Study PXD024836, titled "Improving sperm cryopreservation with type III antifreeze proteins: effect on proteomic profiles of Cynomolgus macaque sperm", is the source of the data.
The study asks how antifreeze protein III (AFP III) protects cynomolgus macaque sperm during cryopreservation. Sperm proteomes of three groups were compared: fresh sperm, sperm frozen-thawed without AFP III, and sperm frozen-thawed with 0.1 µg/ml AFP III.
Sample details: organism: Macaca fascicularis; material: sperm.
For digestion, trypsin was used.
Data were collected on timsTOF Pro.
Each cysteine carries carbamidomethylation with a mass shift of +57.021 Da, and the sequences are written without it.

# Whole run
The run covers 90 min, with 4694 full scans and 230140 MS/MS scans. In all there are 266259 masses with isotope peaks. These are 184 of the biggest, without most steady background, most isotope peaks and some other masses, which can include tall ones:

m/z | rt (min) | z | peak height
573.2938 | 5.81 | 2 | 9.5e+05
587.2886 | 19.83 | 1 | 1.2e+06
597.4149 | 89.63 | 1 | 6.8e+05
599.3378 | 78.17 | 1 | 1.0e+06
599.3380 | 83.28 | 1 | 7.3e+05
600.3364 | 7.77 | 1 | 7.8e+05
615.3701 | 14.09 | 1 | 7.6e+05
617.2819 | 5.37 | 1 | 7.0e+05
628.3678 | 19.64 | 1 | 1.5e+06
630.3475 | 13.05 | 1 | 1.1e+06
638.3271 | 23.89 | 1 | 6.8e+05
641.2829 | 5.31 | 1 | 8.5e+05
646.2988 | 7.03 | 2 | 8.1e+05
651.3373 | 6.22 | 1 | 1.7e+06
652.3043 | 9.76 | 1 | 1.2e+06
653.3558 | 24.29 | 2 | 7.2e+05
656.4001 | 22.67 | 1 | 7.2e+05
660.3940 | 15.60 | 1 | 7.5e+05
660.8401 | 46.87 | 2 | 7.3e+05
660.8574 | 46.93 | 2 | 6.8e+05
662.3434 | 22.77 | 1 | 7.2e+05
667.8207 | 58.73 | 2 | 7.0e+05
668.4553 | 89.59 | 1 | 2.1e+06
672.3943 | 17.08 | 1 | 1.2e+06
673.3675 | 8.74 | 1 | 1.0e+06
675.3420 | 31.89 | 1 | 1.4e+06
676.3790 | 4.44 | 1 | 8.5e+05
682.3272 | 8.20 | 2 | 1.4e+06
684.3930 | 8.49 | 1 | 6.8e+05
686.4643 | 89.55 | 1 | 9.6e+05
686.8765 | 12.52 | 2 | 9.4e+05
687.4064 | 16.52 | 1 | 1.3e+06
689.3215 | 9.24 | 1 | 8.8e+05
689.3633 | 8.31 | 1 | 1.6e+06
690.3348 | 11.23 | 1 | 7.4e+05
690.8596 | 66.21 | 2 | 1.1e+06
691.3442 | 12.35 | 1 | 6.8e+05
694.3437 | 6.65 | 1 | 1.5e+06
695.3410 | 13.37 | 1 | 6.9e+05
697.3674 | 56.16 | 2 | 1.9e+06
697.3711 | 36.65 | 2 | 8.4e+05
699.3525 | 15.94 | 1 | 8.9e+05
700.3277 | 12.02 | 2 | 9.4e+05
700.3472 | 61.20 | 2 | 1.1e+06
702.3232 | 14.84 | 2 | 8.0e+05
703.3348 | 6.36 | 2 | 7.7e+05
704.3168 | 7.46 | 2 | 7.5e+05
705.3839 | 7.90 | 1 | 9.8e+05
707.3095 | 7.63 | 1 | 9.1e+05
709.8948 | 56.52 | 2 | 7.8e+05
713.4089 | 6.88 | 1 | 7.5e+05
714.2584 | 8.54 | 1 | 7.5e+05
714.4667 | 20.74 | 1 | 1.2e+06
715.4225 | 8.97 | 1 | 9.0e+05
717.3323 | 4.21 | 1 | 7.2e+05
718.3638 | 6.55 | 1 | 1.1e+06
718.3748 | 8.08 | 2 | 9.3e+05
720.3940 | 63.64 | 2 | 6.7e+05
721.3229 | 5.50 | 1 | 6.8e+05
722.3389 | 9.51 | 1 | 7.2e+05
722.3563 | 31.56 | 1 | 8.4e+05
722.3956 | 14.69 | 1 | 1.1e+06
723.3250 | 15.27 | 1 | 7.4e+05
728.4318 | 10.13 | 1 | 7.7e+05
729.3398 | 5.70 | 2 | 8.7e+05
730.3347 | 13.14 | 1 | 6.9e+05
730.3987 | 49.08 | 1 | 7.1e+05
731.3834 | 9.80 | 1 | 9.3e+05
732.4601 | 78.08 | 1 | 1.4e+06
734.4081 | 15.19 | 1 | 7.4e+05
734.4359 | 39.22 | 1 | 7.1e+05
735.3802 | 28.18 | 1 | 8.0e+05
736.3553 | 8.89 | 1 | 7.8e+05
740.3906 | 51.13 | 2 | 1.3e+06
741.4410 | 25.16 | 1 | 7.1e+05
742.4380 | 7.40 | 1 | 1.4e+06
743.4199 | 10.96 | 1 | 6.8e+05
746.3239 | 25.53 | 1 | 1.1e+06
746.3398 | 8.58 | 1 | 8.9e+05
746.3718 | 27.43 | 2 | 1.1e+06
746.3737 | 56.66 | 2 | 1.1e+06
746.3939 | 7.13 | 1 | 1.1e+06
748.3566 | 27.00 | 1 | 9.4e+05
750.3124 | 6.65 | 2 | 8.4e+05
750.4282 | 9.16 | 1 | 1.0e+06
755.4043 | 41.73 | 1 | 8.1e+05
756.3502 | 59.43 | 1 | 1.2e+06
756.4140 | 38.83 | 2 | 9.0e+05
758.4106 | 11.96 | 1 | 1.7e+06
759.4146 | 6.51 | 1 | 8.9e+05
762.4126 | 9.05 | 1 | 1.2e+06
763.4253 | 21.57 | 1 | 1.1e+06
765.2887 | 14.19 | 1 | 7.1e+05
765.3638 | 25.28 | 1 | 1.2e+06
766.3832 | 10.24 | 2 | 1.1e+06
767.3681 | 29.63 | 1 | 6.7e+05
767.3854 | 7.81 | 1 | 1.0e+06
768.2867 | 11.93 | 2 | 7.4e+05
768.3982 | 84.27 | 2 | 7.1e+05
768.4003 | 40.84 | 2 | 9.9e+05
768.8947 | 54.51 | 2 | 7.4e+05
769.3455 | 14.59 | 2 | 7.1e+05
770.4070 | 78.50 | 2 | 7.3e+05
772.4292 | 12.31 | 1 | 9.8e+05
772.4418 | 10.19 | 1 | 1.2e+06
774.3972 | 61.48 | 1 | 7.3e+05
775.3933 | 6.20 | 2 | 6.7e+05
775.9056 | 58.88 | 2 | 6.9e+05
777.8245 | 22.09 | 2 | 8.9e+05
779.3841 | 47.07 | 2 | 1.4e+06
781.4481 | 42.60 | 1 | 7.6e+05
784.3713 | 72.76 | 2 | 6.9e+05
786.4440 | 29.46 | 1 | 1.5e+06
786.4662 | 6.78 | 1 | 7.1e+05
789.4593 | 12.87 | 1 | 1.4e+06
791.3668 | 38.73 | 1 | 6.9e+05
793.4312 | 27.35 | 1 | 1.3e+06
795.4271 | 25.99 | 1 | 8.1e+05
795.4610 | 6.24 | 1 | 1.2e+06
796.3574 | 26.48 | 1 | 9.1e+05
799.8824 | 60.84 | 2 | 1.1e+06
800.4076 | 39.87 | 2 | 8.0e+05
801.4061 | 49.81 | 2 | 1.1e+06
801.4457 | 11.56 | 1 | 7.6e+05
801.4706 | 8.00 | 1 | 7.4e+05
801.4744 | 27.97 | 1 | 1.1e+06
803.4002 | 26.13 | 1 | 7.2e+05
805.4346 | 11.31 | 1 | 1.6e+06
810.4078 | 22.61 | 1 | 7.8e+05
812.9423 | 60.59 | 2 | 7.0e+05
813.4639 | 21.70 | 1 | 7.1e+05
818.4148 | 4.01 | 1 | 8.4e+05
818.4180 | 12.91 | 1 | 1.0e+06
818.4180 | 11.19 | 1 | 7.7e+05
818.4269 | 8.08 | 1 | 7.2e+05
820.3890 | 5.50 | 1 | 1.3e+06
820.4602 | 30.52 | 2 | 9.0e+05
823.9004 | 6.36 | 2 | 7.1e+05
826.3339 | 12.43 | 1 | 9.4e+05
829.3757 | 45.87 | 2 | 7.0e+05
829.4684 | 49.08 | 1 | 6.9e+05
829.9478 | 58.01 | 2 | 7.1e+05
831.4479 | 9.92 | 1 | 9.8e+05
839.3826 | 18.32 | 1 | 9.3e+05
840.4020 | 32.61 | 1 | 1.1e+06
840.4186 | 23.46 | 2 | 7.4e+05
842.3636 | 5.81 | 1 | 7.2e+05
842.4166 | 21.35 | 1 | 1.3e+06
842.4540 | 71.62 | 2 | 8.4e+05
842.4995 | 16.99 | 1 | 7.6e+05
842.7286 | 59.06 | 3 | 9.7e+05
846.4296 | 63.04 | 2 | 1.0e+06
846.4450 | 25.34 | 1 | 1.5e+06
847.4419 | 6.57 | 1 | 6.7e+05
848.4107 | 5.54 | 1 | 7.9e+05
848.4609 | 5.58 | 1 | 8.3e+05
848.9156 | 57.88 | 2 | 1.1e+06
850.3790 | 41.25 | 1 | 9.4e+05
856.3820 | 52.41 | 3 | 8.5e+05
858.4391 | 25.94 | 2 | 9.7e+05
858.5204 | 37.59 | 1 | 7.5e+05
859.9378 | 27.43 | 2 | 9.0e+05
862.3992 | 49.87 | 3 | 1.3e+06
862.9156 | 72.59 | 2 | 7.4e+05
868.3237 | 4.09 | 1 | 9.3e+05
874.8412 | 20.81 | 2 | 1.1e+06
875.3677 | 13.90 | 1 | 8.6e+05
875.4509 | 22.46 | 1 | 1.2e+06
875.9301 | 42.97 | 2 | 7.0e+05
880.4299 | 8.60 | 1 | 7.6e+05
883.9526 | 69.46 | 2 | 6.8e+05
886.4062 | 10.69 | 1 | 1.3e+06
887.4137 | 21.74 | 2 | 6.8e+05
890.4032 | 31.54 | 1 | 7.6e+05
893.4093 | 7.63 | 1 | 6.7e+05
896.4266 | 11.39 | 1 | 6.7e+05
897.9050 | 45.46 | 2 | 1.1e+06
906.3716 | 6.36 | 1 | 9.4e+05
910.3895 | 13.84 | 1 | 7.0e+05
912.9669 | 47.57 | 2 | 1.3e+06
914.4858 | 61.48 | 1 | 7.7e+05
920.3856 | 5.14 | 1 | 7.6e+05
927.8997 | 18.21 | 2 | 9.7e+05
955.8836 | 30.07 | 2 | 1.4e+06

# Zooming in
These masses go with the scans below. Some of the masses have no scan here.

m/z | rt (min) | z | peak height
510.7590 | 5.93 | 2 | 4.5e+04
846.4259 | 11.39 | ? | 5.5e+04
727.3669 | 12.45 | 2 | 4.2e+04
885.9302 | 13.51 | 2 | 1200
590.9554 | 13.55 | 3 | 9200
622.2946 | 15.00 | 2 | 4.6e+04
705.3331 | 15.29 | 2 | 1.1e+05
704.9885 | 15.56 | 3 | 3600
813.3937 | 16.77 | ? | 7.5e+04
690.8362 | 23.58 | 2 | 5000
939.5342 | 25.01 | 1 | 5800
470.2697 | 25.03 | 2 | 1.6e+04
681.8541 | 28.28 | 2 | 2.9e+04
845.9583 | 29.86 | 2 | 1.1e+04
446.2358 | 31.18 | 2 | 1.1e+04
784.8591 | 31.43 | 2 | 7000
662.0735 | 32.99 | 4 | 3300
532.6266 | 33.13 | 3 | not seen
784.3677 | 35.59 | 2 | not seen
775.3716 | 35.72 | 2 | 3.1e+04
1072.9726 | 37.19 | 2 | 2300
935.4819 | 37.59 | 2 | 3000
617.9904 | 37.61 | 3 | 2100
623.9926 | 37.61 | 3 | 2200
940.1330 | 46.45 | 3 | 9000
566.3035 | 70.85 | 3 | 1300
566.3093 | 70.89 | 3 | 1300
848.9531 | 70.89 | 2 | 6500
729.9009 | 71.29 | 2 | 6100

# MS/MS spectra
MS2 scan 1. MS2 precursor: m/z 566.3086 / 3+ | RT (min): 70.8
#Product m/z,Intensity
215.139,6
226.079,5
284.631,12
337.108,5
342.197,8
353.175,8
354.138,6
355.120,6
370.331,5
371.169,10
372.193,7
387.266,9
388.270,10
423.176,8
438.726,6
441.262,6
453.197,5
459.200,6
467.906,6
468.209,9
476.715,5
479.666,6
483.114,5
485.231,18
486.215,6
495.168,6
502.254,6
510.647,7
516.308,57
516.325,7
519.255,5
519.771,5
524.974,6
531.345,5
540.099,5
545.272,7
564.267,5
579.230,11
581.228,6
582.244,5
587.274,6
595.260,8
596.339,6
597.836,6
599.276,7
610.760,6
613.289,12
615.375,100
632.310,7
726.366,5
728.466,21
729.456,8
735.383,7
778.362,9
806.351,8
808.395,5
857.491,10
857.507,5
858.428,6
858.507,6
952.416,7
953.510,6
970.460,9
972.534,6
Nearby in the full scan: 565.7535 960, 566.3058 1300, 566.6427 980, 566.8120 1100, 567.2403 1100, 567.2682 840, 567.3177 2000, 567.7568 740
Annotation:
215.139	a2
342.197	internal EIV
353.175	b3-H2O
387.266	y3
468.209	b4-NH3
485.231	b4
516.308	y4
597.836	y10-H2O(2+)
613.289	b5
615.375	y5
726.366	b6
728.466	y6
857.507	y7
952.416	b8-NH3
Sequence: ELQNQLNEIVELVR
Confidence: 0.99
Not ruled out: nothing close

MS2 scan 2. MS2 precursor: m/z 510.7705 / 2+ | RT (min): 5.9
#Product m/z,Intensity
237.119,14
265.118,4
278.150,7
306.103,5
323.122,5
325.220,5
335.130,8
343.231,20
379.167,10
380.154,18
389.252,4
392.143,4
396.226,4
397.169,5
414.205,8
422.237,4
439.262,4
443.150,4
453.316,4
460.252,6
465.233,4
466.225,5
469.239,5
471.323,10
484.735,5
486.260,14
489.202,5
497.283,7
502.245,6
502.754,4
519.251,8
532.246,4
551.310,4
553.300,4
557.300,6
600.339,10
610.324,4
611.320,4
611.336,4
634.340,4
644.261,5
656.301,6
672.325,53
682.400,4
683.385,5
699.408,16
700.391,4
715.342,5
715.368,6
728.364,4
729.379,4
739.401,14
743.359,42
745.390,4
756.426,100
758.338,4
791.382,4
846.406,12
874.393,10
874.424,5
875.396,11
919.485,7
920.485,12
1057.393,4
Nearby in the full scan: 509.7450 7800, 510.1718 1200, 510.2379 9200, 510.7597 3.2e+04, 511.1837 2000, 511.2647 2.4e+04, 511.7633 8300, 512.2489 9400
Annotation:
237.119	a2
265.118	b2
325.220	y3-H2O
335.130	internal YGN
343.231	y3
414.205	internal GNNK
439.262	internal NKPV
453.316	y4-H2O
460.252	y8(2+)
471.323	y4
682.400	y6-NH3
699.408	y6
739.401	y7-NH3
756.426	y7
758.338	b7-NH3
874.424	b8
919.485	y8
Sequence: TYGNNKPVK
Confidence: 0.99
Not ruled out: nothing close

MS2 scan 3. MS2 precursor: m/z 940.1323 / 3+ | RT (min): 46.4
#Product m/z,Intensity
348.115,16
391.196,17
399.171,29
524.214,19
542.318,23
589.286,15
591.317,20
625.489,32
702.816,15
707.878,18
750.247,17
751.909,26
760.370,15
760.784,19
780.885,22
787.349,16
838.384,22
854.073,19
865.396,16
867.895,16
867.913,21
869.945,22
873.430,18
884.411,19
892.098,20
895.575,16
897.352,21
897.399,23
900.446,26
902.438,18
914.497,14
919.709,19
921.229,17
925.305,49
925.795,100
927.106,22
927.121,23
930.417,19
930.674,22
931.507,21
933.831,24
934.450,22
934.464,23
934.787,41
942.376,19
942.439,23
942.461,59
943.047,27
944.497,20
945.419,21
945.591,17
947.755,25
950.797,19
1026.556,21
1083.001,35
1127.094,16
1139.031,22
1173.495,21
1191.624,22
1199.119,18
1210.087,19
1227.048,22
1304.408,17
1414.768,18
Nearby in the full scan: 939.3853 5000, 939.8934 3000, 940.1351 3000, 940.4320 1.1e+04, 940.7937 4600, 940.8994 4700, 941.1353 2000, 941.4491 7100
Annotation: no ion series assigned
Sequence: not identified

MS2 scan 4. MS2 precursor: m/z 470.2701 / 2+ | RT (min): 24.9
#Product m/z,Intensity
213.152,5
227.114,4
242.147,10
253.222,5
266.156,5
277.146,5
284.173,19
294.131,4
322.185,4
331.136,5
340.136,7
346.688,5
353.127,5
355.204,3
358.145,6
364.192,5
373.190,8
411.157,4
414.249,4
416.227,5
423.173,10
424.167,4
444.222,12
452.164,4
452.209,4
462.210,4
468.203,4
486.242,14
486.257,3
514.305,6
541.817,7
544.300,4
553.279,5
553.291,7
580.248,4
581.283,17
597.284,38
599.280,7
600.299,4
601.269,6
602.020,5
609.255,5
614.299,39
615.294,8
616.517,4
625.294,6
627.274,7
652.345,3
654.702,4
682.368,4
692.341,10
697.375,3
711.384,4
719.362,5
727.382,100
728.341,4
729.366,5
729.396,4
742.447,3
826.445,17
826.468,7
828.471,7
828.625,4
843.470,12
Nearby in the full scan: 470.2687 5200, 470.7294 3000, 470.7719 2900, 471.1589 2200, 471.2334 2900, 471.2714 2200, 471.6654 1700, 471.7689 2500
Annotation:
242.147	internal IQ
266.156	y2-H2O
331.136	internal QMA
355.204	y3
364.192	y6(2+)
444.222	internal IQMA
486.242	y4
614.299	y5
727.382	y6
826.445	y7
Sequence: LVIQMAHK
Confidence: 0.99
Not ruled out: nothing close

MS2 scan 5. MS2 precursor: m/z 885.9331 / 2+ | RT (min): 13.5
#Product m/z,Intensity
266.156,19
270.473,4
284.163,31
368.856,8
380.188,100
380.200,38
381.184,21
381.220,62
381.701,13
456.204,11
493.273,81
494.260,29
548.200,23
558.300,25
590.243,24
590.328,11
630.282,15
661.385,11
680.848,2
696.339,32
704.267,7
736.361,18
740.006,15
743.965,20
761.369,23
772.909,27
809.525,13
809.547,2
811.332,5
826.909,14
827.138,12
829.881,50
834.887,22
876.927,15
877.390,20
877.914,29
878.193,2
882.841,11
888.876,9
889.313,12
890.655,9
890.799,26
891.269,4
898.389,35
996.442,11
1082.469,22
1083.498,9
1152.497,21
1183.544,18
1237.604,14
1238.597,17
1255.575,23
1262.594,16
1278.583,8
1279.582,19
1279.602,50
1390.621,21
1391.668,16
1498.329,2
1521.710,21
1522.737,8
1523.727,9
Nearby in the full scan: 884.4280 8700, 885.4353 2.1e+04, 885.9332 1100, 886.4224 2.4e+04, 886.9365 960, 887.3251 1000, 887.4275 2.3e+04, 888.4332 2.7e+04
Annotation:
266.156	y2-H2O
284.163	y2
380.188	b3
381.220	y3
493.273	b4
590.328	b5
630.282	internal PVSCVS
696.339	y12(2+)
736.361	y6
876.927	precursor-H2O(2+)
1082.469	y9
1278.583	y11
1390.621	b12
1391.668	y12
Sequence: LHELPVSCVSMHPHK
Confidence: 0.90
Not ruled out: nothing close

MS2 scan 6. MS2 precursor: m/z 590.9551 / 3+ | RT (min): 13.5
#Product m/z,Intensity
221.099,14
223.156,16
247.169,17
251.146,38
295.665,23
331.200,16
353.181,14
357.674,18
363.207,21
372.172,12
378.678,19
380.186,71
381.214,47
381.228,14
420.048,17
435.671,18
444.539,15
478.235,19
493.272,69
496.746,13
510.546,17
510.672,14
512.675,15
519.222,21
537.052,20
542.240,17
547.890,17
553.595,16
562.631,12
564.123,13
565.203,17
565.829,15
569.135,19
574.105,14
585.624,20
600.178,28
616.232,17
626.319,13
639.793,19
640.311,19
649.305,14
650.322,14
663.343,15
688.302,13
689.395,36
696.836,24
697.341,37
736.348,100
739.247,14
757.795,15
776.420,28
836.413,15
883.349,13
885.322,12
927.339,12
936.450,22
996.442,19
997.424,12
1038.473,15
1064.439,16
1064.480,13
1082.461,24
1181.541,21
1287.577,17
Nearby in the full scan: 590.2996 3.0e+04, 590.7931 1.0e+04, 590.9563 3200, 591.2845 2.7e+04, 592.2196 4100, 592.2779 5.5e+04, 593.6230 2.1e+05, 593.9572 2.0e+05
The same neutral mass as scan 5, in a different charge state and at about the same time. Recurring here: that scan's b3, b4 and y6.
Annotation:
223.156	a2
251.146	b2
295.665	b5(2+)
363.207	y3-H2O
372.172	internal HPH
380.186	b3
493.272	b4
689.395	b6
736.348	y6
776.420	b7
936.450	b8
1181.541	y10
Sequence: LHELPVSCVSMHPHK
Confidence: 0.99
Not ruled out: nothing close

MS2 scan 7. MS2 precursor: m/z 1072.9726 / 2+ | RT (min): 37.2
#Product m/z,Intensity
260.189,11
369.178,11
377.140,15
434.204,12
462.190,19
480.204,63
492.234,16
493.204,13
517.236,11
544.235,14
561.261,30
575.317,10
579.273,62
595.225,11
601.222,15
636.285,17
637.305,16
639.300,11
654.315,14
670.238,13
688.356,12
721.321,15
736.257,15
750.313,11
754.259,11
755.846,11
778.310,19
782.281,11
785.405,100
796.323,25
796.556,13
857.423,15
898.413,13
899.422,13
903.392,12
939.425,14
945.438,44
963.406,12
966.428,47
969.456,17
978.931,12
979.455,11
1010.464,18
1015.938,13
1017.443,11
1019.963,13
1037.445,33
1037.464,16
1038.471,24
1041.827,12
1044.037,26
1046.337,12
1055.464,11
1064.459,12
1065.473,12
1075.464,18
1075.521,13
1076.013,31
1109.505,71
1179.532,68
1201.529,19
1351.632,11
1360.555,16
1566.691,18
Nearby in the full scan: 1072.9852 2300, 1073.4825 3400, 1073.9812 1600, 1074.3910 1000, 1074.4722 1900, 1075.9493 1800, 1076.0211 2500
Annotation:
462.190	b4-H2O
480.204	b4
561.261	b5-H2O
579.273	b5
639.300	internal PNQDAL
688.356	y6
778.310	b7-H2O
785.405	y7
796.323	b7
945.438	y8
966.428	b9
1037.464	b10
1064.459	precursor-NH3(2+)
1179.532	y10
1360.555	b12
1566.691	y14
Sequence: STYQVGCGIAYCPNQDALK
Confidence: 0.90
Not ruled out: nothing close

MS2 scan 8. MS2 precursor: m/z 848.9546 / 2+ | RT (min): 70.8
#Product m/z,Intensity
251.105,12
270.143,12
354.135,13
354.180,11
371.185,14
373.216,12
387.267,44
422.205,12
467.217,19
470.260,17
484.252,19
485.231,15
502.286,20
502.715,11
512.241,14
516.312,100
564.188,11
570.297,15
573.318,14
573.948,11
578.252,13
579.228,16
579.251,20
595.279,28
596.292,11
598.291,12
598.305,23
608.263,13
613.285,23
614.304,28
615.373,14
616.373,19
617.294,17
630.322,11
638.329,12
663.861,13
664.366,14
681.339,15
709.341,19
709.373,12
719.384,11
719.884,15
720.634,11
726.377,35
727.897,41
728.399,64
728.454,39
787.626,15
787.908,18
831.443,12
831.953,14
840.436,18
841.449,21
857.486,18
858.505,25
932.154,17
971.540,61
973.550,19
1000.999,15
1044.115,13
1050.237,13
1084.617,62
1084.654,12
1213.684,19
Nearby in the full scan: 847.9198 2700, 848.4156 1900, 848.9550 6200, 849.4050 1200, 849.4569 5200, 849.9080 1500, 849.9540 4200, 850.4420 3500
The same neutral mass as scan 1, in a different charge state and at about the same time. Shared peaks include that scan's b4, b5, b6, y3, y4, y5 and y6.
Annotation:
371.185	b3
387.267	y3
467.217	b4-H2O
470.260	internal LNEI
485.231	b4
516.312	y4
595.279	b5-H2O
613.285	b5
615.373	y5
663.861	y11(2+)
664.366	y11(2+) 13C
709.341	b6-NH3
719.384	y12-NH3(2+)
719.884	y12-NH3(2+) 13C
726.377	b6
727.897	y12(2+)
728.399	y12(2+) 13C
728.454	y6
840.436	b7
857.486	y7
971.540	y8
1084.654	y9
Sequence: ELQNQLNEIVELVR
Confidence: 0.99
Not ruled out: nothing close

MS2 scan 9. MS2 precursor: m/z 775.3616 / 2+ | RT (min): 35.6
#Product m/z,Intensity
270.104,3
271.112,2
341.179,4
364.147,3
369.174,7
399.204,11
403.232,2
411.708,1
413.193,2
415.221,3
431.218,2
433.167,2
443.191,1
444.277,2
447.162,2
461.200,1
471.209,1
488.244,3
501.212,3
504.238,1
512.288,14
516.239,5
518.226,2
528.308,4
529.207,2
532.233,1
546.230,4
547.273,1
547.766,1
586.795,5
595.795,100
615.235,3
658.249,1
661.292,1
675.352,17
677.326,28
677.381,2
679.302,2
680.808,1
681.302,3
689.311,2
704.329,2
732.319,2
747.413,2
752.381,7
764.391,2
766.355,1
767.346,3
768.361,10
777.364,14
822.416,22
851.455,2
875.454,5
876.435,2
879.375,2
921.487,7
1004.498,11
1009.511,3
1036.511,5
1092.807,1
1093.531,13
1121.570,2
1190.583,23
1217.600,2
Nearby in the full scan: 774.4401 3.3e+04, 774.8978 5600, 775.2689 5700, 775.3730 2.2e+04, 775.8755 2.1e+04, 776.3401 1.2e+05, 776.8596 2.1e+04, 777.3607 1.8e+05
Annotation:
415.221	y4
447.162	b4
528.308	y5
529.207	b5-NH3
546.230	b5
658.249	b6-NH3
680.808	y12-NH3(2+)
766.355	precursor-H2O(2+)
875.454	y8
1004.498	y9
1217.600	y11
Sequence: TACNVEEAFINT[Dehydrated]AK
Confidence: 0.30
Not ruled out: nothing close

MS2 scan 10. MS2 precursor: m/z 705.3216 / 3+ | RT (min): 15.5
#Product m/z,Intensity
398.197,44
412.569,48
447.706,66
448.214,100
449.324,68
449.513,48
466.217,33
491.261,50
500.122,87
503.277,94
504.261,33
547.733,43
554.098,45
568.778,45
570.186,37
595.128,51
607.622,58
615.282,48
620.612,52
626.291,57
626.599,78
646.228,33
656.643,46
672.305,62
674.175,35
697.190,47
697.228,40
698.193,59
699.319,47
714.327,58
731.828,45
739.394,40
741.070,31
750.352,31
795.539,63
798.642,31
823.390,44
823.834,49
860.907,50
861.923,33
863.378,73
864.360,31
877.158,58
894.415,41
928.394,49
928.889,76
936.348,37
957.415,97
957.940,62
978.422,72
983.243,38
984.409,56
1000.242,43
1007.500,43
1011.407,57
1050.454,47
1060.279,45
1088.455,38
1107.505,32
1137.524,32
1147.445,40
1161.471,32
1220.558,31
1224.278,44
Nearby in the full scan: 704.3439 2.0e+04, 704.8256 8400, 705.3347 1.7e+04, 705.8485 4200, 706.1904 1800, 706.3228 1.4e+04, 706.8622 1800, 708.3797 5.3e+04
Annotation:
447.706	b8(2+)
503.277	y4
504.261	b9(2+)
568.778	b10(2+)
626.291	b11(2+)
672.305	y18(3+)
699.319	precursor-H2O(3+)
731.828	b14-H2O(2+)
823.390	b7
863.378	y8
894.415	b8
957.415	y17(2+)
978.422	y9
1007.500	b9
1220.558	y11
Sequence: VTANHYHALEN[Deamidated]GGDMDQLK
Confidence: 0.55
Not ruled out: nothing close

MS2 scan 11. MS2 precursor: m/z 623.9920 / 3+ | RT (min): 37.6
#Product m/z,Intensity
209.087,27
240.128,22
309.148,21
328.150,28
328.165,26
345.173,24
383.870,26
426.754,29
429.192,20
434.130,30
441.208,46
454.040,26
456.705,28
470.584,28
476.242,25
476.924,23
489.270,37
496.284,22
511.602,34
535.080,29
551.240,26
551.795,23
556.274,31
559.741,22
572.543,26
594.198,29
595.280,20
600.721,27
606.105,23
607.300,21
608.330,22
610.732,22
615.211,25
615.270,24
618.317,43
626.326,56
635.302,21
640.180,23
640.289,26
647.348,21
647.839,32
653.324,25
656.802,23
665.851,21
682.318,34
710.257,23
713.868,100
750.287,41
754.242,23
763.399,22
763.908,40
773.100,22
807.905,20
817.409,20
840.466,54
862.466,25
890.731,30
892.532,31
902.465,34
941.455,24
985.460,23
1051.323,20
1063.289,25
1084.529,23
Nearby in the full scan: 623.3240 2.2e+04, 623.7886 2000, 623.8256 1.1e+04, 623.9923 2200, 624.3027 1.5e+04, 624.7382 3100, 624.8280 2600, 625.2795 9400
Annotation:
240.128	b3-H2O
345.173	b4
476.242	internal NFTI
489.270	y5
607.300	y11-NH3(2+)
618.317	precursor-NH3(3+)
626.326	y6
713.868	y13(2+)
763.399	y14(2+)
840.466	y8
1084.529	y10-NH3
Sequence: VASSVPVENFTIHGGLSR
Confidence: 0.90
Not ruled out: nothing close

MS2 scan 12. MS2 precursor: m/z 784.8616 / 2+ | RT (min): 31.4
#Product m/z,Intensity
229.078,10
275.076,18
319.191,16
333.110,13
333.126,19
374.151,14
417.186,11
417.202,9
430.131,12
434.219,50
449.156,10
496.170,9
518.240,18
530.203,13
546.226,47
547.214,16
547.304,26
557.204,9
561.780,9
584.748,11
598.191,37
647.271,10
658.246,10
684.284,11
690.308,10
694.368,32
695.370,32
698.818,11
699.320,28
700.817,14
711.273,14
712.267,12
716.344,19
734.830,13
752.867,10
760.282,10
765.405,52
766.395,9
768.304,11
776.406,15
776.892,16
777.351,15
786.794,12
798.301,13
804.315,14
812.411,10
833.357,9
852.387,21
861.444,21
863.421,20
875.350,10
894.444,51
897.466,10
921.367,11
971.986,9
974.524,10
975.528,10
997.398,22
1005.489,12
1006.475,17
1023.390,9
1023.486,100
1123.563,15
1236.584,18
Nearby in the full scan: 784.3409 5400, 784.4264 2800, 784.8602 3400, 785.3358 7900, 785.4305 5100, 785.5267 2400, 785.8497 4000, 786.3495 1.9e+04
Annotation:
275.076	internal CN
319.191	y3
333.126	b3
417.202	y4-NH3
430.131	b4-NH3
434.219	y4
546.226	b5
547.304	y5
561.780	y10(2+)
658.246	b6-NH3
690.308	y12-NH3(2+)
694.368	y6
698.818	y12(2+)
765.405	y7
804.315	b7
875.350	b8
894.444	y8
1005.489	y9-H2O
1006.475	y9-NH3
1023.486	y9
1236.584	y11
Sequence: TACNVEEAFIN[Deamidated]TAK
Confidence: 0.98
Not ruled out: nothing close

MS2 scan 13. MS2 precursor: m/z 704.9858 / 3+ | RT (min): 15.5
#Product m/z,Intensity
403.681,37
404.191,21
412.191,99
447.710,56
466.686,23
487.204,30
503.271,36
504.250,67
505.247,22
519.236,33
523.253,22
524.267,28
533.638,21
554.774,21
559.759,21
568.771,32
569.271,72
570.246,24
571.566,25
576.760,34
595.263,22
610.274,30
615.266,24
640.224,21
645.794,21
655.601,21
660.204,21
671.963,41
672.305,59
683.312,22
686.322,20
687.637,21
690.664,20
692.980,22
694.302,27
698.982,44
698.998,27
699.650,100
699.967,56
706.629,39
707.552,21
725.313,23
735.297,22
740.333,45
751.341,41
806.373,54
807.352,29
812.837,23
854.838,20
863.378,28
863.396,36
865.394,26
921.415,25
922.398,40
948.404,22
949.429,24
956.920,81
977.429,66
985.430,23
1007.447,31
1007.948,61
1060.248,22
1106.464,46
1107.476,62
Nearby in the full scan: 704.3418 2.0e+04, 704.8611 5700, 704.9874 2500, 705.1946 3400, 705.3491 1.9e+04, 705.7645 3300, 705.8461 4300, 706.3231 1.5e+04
Annotation:
403.681	b7-NH3(2+)
412.191	b7(2+)
447.710	b8(2+)
503.271	y4
504.250	b9(2+)
505.247	b5-H2O
523.253	b5
559.759	b10-H2O(2+)
568.771	b10(2+)
610.274	y11(2+)
645.794	y12(2+)
671.963	y18(3+)
686.322	b6
698.998	precursor-H2O(3+)
740.333	b14(2+)
806.373	y7
854.838	b16-NH3(2+)
863.378	b16(2+)
863.396	y8
921.415	y16(2+)
948.404	y17-NH3(2+)
956.920	y17(2+)
977.429	y9
1007.447	y18(2+)
1007.948	y18(2+) 13C
1106.464	y10
1107.476	y10 13C
Sequence: VTANHYHALENGGDMDQLK
Confidence: 0.99
Not ruled out: nothing close

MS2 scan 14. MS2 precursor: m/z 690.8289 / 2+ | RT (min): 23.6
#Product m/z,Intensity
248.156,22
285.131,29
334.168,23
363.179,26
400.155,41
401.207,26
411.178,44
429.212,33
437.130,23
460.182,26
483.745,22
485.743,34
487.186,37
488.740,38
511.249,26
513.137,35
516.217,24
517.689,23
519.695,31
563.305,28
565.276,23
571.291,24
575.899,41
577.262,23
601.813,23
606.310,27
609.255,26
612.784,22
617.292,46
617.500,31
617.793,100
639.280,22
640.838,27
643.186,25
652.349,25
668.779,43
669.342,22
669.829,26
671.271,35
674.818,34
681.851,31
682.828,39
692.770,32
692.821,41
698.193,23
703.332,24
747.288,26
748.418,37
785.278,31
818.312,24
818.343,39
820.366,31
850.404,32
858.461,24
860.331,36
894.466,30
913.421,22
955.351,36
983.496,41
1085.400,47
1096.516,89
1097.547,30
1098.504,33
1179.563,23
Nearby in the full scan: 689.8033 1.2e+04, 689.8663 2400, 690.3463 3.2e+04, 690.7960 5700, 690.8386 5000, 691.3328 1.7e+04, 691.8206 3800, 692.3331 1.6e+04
Annotation:
248.156	y2
285.131	b2
400.155	b3
487.186	b4
617.292	y11(2+)
818.343	b7
894.466	y8
1096.516	y10
Sequence: FHDSPYALAMTK
Confidence: 0.99
Not ruled out: nothing close

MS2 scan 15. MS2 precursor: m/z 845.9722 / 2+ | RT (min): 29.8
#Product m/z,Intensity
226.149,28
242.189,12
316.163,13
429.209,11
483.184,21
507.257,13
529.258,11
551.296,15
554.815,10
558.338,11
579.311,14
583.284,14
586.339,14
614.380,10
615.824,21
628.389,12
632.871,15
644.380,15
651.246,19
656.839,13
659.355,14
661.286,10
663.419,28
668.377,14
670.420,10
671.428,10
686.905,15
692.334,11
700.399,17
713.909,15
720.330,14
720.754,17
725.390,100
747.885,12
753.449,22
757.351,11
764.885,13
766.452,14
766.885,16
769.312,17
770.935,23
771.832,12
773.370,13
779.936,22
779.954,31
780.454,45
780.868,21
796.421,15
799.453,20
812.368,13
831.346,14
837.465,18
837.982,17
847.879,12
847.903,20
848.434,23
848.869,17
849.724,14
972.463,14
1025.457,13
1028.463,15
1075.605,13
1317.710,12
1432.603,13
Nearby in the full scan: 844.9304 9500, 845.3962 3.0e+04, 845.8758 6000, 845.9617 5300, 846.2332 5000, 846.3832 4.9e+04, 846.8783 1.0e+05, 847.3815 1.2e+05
Annotation:
242.189	b2
316.163	internal PAF
558.338	b10(2+)
670.420	b6
700.399	b13-NH3(2+)
725.390	y14(2+)
770.935	b15-H2O(2+)
779.954	b15(2+)
780.454	b15(2+) 13C
837.465	precursor-NH3(2+)
Sequence: LKPAFIKPYGTVTAAN
Confidence: 0.50
Not ruled out: nothing close

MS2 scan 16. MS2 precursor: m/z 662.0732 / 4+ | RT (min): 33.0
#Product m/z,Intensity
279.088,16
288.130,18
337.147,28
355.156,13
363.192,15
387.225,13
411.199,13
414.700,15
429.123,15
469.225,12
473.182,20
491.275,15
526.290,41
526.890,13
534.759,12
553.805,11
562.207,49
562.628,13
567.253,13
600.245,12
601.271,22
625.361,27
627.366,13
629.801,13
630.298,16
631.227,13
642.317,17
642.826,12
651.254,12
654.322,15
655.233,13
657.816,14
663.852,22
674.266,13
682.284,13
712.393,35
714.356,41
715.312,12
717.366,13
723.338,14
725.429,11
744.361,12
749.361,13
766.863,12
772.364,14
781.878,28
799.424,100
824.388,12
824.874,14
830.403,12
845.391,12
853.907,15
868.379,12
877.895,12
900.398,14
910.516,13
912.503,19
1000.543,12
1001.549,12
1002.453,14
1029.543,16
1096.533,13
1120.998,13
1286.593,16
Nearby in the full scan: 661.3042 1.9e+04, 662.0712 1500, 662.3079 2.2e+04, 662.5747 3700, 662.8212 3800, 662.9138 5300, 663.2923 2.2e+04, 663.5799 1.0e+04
Annotation:
414.700	b7(2+)
469.225	b4-NH3
473.182	internal LEDD
491.275	y9-H2O(2+)
526.290	y4
534.759	b9-NH3(2+)
562.207	internal PEGYD
601.271	b5
625.361	y5
657.816	precursor-NH3(4+)
712.393	y6
714.356	b6
723.338	y13-H2O(2+)
772.364	y14-NH3(2+)
799.424	y7
912.503	y8
1002.453	b18-NH3(2+)
Sequence: KLEDDLNEKPEGYDSLSSVHLEK
Confidence: 0.90
Not ruled out: nothing close

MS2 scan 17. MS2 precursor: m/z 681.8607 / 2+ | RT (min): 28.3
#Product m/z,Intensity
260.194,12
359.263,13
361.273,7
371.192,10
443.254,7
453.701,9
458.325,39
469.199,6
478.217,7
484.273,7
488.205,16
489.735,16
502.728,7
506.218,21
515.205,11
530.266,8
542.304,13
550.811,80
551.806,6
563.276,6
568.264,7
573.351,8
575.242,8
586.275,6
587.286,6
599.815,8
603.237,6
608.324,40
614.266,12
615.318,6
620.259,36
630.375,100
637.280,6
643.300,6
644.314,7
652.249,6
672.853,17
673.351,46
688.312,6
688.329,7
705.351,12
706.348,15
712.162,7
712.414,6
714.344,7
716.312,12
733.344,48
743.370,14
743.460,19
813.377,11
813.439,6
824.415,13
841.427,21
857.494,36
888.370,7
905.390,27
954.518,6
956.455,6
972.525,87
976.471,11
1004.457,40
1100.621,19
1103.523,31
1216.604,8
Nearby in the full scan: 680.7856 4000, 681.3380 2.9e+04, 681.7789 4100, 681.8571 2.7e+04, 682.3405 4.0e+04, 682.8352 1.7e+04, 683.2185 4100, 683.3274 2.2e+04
Annotation:
260.194	y2
359.263	y3
458.325	y4
488.205	b4-H2O
502.728	b9(2+)
506.218	b4
542.304	y10-NH3(2+)
550.811	y10(2+)
573.351	y5
599.815	y11-NH3(2+)
603.237	b5-NH3
608.324	y11(2+)
620.259	b5
630.375	y6
672.853	precursor-H2O(2+)
673.351	precursor-NH3(2+)
705.351	a6
716.312	b6-NH3
733.344	b6
743.460	y7
857.494	y8
888.370	b8-NH3
905.390	b8
954.518	y9-H2O
972.525	y9
1004.457	b9
1100.621	y10
1103.523	b10
1216.604	b11
Sequence: FDKDNIGDVVIK
Confidence: 0.99
Not ruled out: nothing close

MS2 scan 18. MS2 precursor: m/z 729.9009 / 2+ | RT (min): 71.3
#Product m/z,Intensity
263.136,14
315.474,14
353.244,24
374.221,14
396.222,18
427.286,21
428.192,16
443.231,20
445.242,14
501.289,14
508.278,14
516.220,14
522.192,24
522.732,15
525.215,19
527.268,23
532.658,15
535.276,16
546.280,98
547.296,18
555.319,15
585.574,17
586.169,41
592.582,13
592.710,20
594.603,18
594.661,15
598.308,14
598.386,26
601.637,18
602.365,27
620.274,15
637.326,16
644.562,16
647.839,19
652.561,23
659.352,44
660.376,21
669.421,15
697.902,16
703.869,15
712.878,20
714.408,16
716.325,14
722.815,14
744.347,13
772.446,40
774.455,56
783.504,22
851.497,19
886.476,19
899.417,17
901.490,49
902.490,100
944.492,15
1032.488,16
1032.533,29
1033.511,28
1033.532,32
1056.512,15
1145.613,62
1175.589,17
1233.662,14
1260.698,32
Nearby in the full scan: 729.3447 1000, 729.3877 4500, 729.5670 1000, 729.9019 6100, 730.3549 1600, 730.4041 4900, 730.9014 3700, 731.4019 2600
Annotation:
445.242	b4
546.280	y5
659.352	y6
772.446	y7
Sequence: SLFPELLLLVEDA
Confidence: 0.55
Not ruled out: nothing close

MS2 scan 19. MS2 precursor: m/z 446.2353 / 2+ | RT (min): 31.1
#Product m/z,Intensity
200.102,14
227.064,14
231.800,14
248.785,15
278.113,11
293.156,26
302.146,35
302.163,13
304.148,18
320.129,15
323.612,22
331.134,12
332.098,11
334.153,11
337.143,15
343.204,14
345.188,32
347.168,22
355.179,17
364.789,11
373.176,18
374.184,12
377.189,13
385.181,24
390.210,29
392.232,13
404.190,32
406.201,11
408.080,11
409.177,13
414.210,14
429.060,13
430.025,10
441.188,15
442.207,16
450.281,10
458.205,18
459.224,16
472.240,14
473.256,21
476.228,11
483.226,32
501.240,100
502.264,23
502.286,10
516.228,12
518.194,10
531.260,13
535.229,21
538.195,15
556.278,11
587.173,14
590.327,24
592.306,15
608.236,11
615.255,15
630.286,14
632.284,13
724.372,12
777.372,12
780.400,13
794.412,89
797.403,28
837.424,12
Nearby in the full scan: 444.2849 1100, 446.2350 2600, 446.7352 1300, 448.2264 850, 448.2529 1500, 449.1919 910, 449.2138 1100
Annotation:
302.146	b3
347.168	internal FAQ
404.190	internal GFAQ
483.226	b5-H2O
501.240	b5
502.264	y4-NH3
590.327	y5
615.255	b6-NH3
632.284	b6
794.412	y7
Sequence: PGFAQMLK
Confidence: 0.90
Not ruled out: nothing close

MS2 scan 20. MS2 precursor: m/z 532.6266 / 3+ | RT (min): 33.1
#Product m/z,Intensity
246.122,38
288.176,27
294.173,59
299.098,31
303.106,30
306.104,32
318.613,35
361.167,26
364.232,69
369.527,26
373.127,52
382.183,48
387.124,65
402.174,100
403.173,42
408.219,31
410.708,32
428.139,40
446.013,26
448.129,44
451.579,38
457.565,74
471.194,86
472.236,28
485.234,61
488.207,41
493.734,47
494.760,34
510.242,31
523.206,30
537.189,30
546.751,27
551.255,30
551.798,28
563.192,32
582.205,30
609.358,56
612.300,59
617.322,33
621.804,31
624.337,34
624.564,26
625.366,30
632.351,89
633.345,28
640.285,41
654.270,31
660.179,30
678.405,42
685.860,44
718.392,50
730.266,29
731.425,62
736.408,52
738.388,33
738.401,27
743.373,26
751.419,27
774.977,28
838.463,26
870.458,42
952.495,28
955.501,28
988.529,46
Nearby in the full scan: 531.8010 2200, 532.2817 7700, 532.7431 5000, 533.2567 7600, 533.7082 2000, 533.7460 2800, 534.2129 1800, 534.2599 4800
Annotation:
364.232	b3
494.760	y8(2+)
632.351	y5
718.392	b6-H2O
731.425	y6
736.408	b6
988.529	y8
Sequence: ILHMLQEVDKEIK
Confidence: 0.55
Not ruled out: nothing close

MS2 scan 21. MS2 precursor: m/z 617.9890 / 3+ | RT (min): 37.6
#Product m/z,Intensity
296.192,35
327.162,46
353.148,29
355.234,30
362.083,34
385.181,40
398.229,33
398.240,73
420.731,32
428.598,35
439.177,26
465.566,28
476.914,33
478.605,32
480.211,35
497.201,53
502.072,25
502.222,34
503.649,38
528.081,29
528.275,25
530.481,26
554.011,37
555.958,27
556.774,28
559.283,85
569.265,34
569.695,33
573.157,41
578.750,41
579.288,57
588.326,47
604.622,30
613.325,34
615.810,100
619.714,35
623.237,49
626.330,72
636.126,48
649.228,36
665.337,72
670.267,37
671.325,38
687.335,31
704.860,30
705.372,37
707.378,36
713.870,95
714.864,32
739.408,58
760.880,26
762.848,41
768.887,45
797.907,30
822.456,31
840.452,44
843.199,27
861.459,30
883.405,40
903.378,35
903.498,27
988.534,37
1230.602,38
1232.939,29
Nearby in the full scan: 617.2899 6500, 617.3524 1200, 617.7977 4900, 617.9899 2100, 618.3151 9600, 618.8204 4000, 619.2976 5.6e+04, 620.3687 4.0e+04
Annotation:
296.192	internal VPV
327.162	b4
420.731	y8(2+)
615.810	y11(2+)
626.330	y6
665.337	y12(2+)
704.860	y13-H2O(2+)
713.870	y13(2+)
739.408	y7
797.907	y15(2+)
822.456	y8-H2O
840.452	y8
1230.602	y11
Sequence: VASS[Dehydrated]VPVENFTIHGGLSR
Confidence: 0.35
Not ruled out: nothing close

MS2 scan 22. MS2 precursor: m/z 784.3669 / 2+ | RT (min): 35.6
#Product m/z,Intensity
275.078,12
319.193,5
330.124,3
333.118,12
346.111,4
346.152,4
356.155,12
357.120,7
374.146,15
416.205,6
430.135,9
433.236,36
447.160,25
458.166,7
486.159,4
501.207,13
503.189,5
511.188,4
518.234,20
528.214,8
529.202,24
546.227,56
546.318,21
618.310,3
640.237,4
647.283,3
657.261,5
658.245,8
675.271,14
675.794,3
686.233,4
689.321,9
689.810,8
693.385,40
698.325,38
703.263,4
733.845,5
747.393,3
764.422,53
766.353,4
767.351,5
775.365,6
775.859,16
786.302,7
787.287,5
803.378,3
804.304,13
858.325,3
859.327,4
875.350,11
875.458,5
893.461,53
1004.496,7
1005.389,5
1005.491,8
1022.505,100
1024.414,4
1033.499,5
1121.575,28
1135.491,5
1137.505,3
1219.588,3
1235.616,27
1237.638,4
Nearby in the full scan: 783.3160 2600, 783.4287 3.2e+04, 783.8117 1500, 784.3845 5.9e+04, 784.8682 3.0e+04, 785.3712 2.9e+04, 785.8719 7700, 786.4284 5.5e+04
Compared with scan 12, the neutral mass is about 0.99 Da lighter. The peaks in common include scan 12's b3, b5, b7, b8 and y3. Shifted by that mass: scan 12's y4 to 433.236, y5 to 546.318, y6 to 693.385, y7 to 764.422, y8 to 893.461.
Annotation:
275.078	internal CN
319.193	y3
330.124	internal EEA
333.118	b3
346.111	internal ACN
374.146	internal CNV
416.205	y4-NH3
430.135	b4-NH3
433.236	y4
447.160	b4
503.189	internal CNVE
518.234	a5
528.214	b5-H2O
529.202	b5-NH3
546.227	b5
546.318	y5
618.310	y11(2+)
657.261	b6-H2O
658.245	b6-NH3
675.271	b6
689.321	y12-H2O(2+)
689.810	y12-NH3(2+)
693.385	y6
698.325	y12(2+)
733.845	y13(2+)
747.393	y7-NH3
764.422	y7
775.365	precursor-H2O(2+)
775.859	precursor-NH3(2+)
786.302	b7-H2O
787.287	b7-NH3
804.304	b7
858.325	b8-NH3
875.350	b8
875.458	y8-H2O
893.461	y8
1004.496	y9-H2O
1005.389	b9-NH3
1005.491	y9-NH3
1022.505	y9
1121.575	y10
1135.491	b10
1235.616	y11
Sequence: TACNVEEAFINTAK
Confidence: 0.99
Not ruled out: nothing close

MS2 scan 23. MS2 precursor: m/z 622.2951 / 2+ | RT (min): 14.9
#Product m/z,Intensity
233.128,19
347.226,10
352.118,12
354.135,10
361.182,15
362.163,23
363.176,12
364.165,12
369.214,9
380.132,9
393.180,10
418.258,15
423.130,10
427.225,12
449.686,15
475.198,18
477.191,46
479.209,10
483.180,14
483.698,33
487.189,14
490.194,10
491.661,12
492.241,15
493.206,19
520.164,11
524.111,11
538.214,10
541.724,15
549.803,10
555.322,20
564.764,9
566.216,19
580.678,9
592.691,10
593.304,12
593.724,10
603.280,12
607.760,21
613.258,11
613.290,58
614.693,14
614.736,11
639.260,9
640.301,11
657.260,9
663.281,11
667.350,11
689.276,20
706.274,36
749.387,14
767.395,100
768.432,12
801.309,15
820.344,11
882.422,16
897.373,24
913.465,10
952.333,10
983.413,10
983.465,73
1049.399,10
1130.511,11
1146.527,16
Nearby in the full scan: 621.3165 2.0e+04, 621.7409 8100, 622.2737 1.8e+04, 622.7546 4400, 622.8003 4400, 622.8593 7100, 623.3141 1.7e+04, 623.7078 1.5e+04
Annotation:
233.128	a2
347.226	y3
362.163	b3
418.258	y4
477.191	b4
483.698	b9-H2O(2+)
492.241	y9(2+)
555.322	y5
564.764	y10-H2O(2+)
613.290	precursor-H2O(2+)
689.276	b6
749.387	y7-H2O
767.395	y7
882.422	y8
897.373	b8
983.465	y9
1146.527	y10
Sequence: PYTDPDHASLK
Confidence: 0.99
Not ruled out: nothing close

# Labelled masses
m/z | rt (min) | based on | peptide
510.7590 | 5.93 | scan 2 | TYGNNKPVK
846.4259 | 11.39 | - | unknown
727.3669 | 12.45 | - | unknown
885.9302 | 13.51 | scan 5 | LHELPVSCVSMHPHK
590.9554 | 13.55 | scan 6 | LHELPVSCVSMHPHK
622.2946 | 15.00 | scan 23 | PYTDPDHASLK
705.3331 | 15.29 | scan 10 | VTANHYHALEN[Deamidated]GGDMDQLK (uncertain)
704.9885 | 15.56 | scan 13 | VTANHYHALENGGDMDQLK
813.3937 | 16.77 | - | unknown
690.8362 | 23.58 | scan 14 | FHDSPYALAMTK
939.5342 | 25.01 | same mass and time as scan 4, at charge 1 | LVIQMAHK
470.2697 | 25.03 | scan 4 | LVIQMAHK
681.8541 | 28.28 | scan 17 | FDKDNIGDVVIK
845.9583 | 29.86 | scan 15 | LKPAFIKPYGTVTAAN (only a guess)
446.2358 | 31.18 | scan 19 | PGFAQMLK
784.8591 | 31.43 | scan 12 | TACNVEEAFIN[Deamidated]TAK
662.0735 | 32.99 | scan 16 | KLEDDLNEKPEGYDSLSSVHLEK
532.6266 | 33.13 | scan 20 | ILHMLQEVDKEIK (uncertain)
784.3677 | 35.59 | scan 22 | TACNVEEAFINTAK
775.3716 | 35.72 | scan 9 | TACNVEEAFINT[Dehydrated]AK (only a guess)
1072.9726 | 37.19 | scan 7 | STYQVGCGIAYCPNQDALK
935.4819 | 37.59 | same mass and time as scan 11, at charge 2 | VASSVPVENFTIHGGLSR
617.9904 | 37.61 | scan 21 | VASS[Dehydrated]VPVENFTIHGGLSR (only a guess)
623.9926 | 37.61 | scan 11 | VASSVPVENFTIHGGLSR
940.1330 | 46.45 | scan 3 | unknown
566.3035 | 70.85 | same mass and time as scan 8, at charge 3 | ELQNQLNEIVELVR
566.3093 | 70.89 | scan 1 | ELQNQLNEIVELVR
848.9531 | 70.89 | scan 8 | ELQNQLNEIVELVR
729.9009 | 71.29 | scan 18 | SLFPELLLLVEDA (uncertain)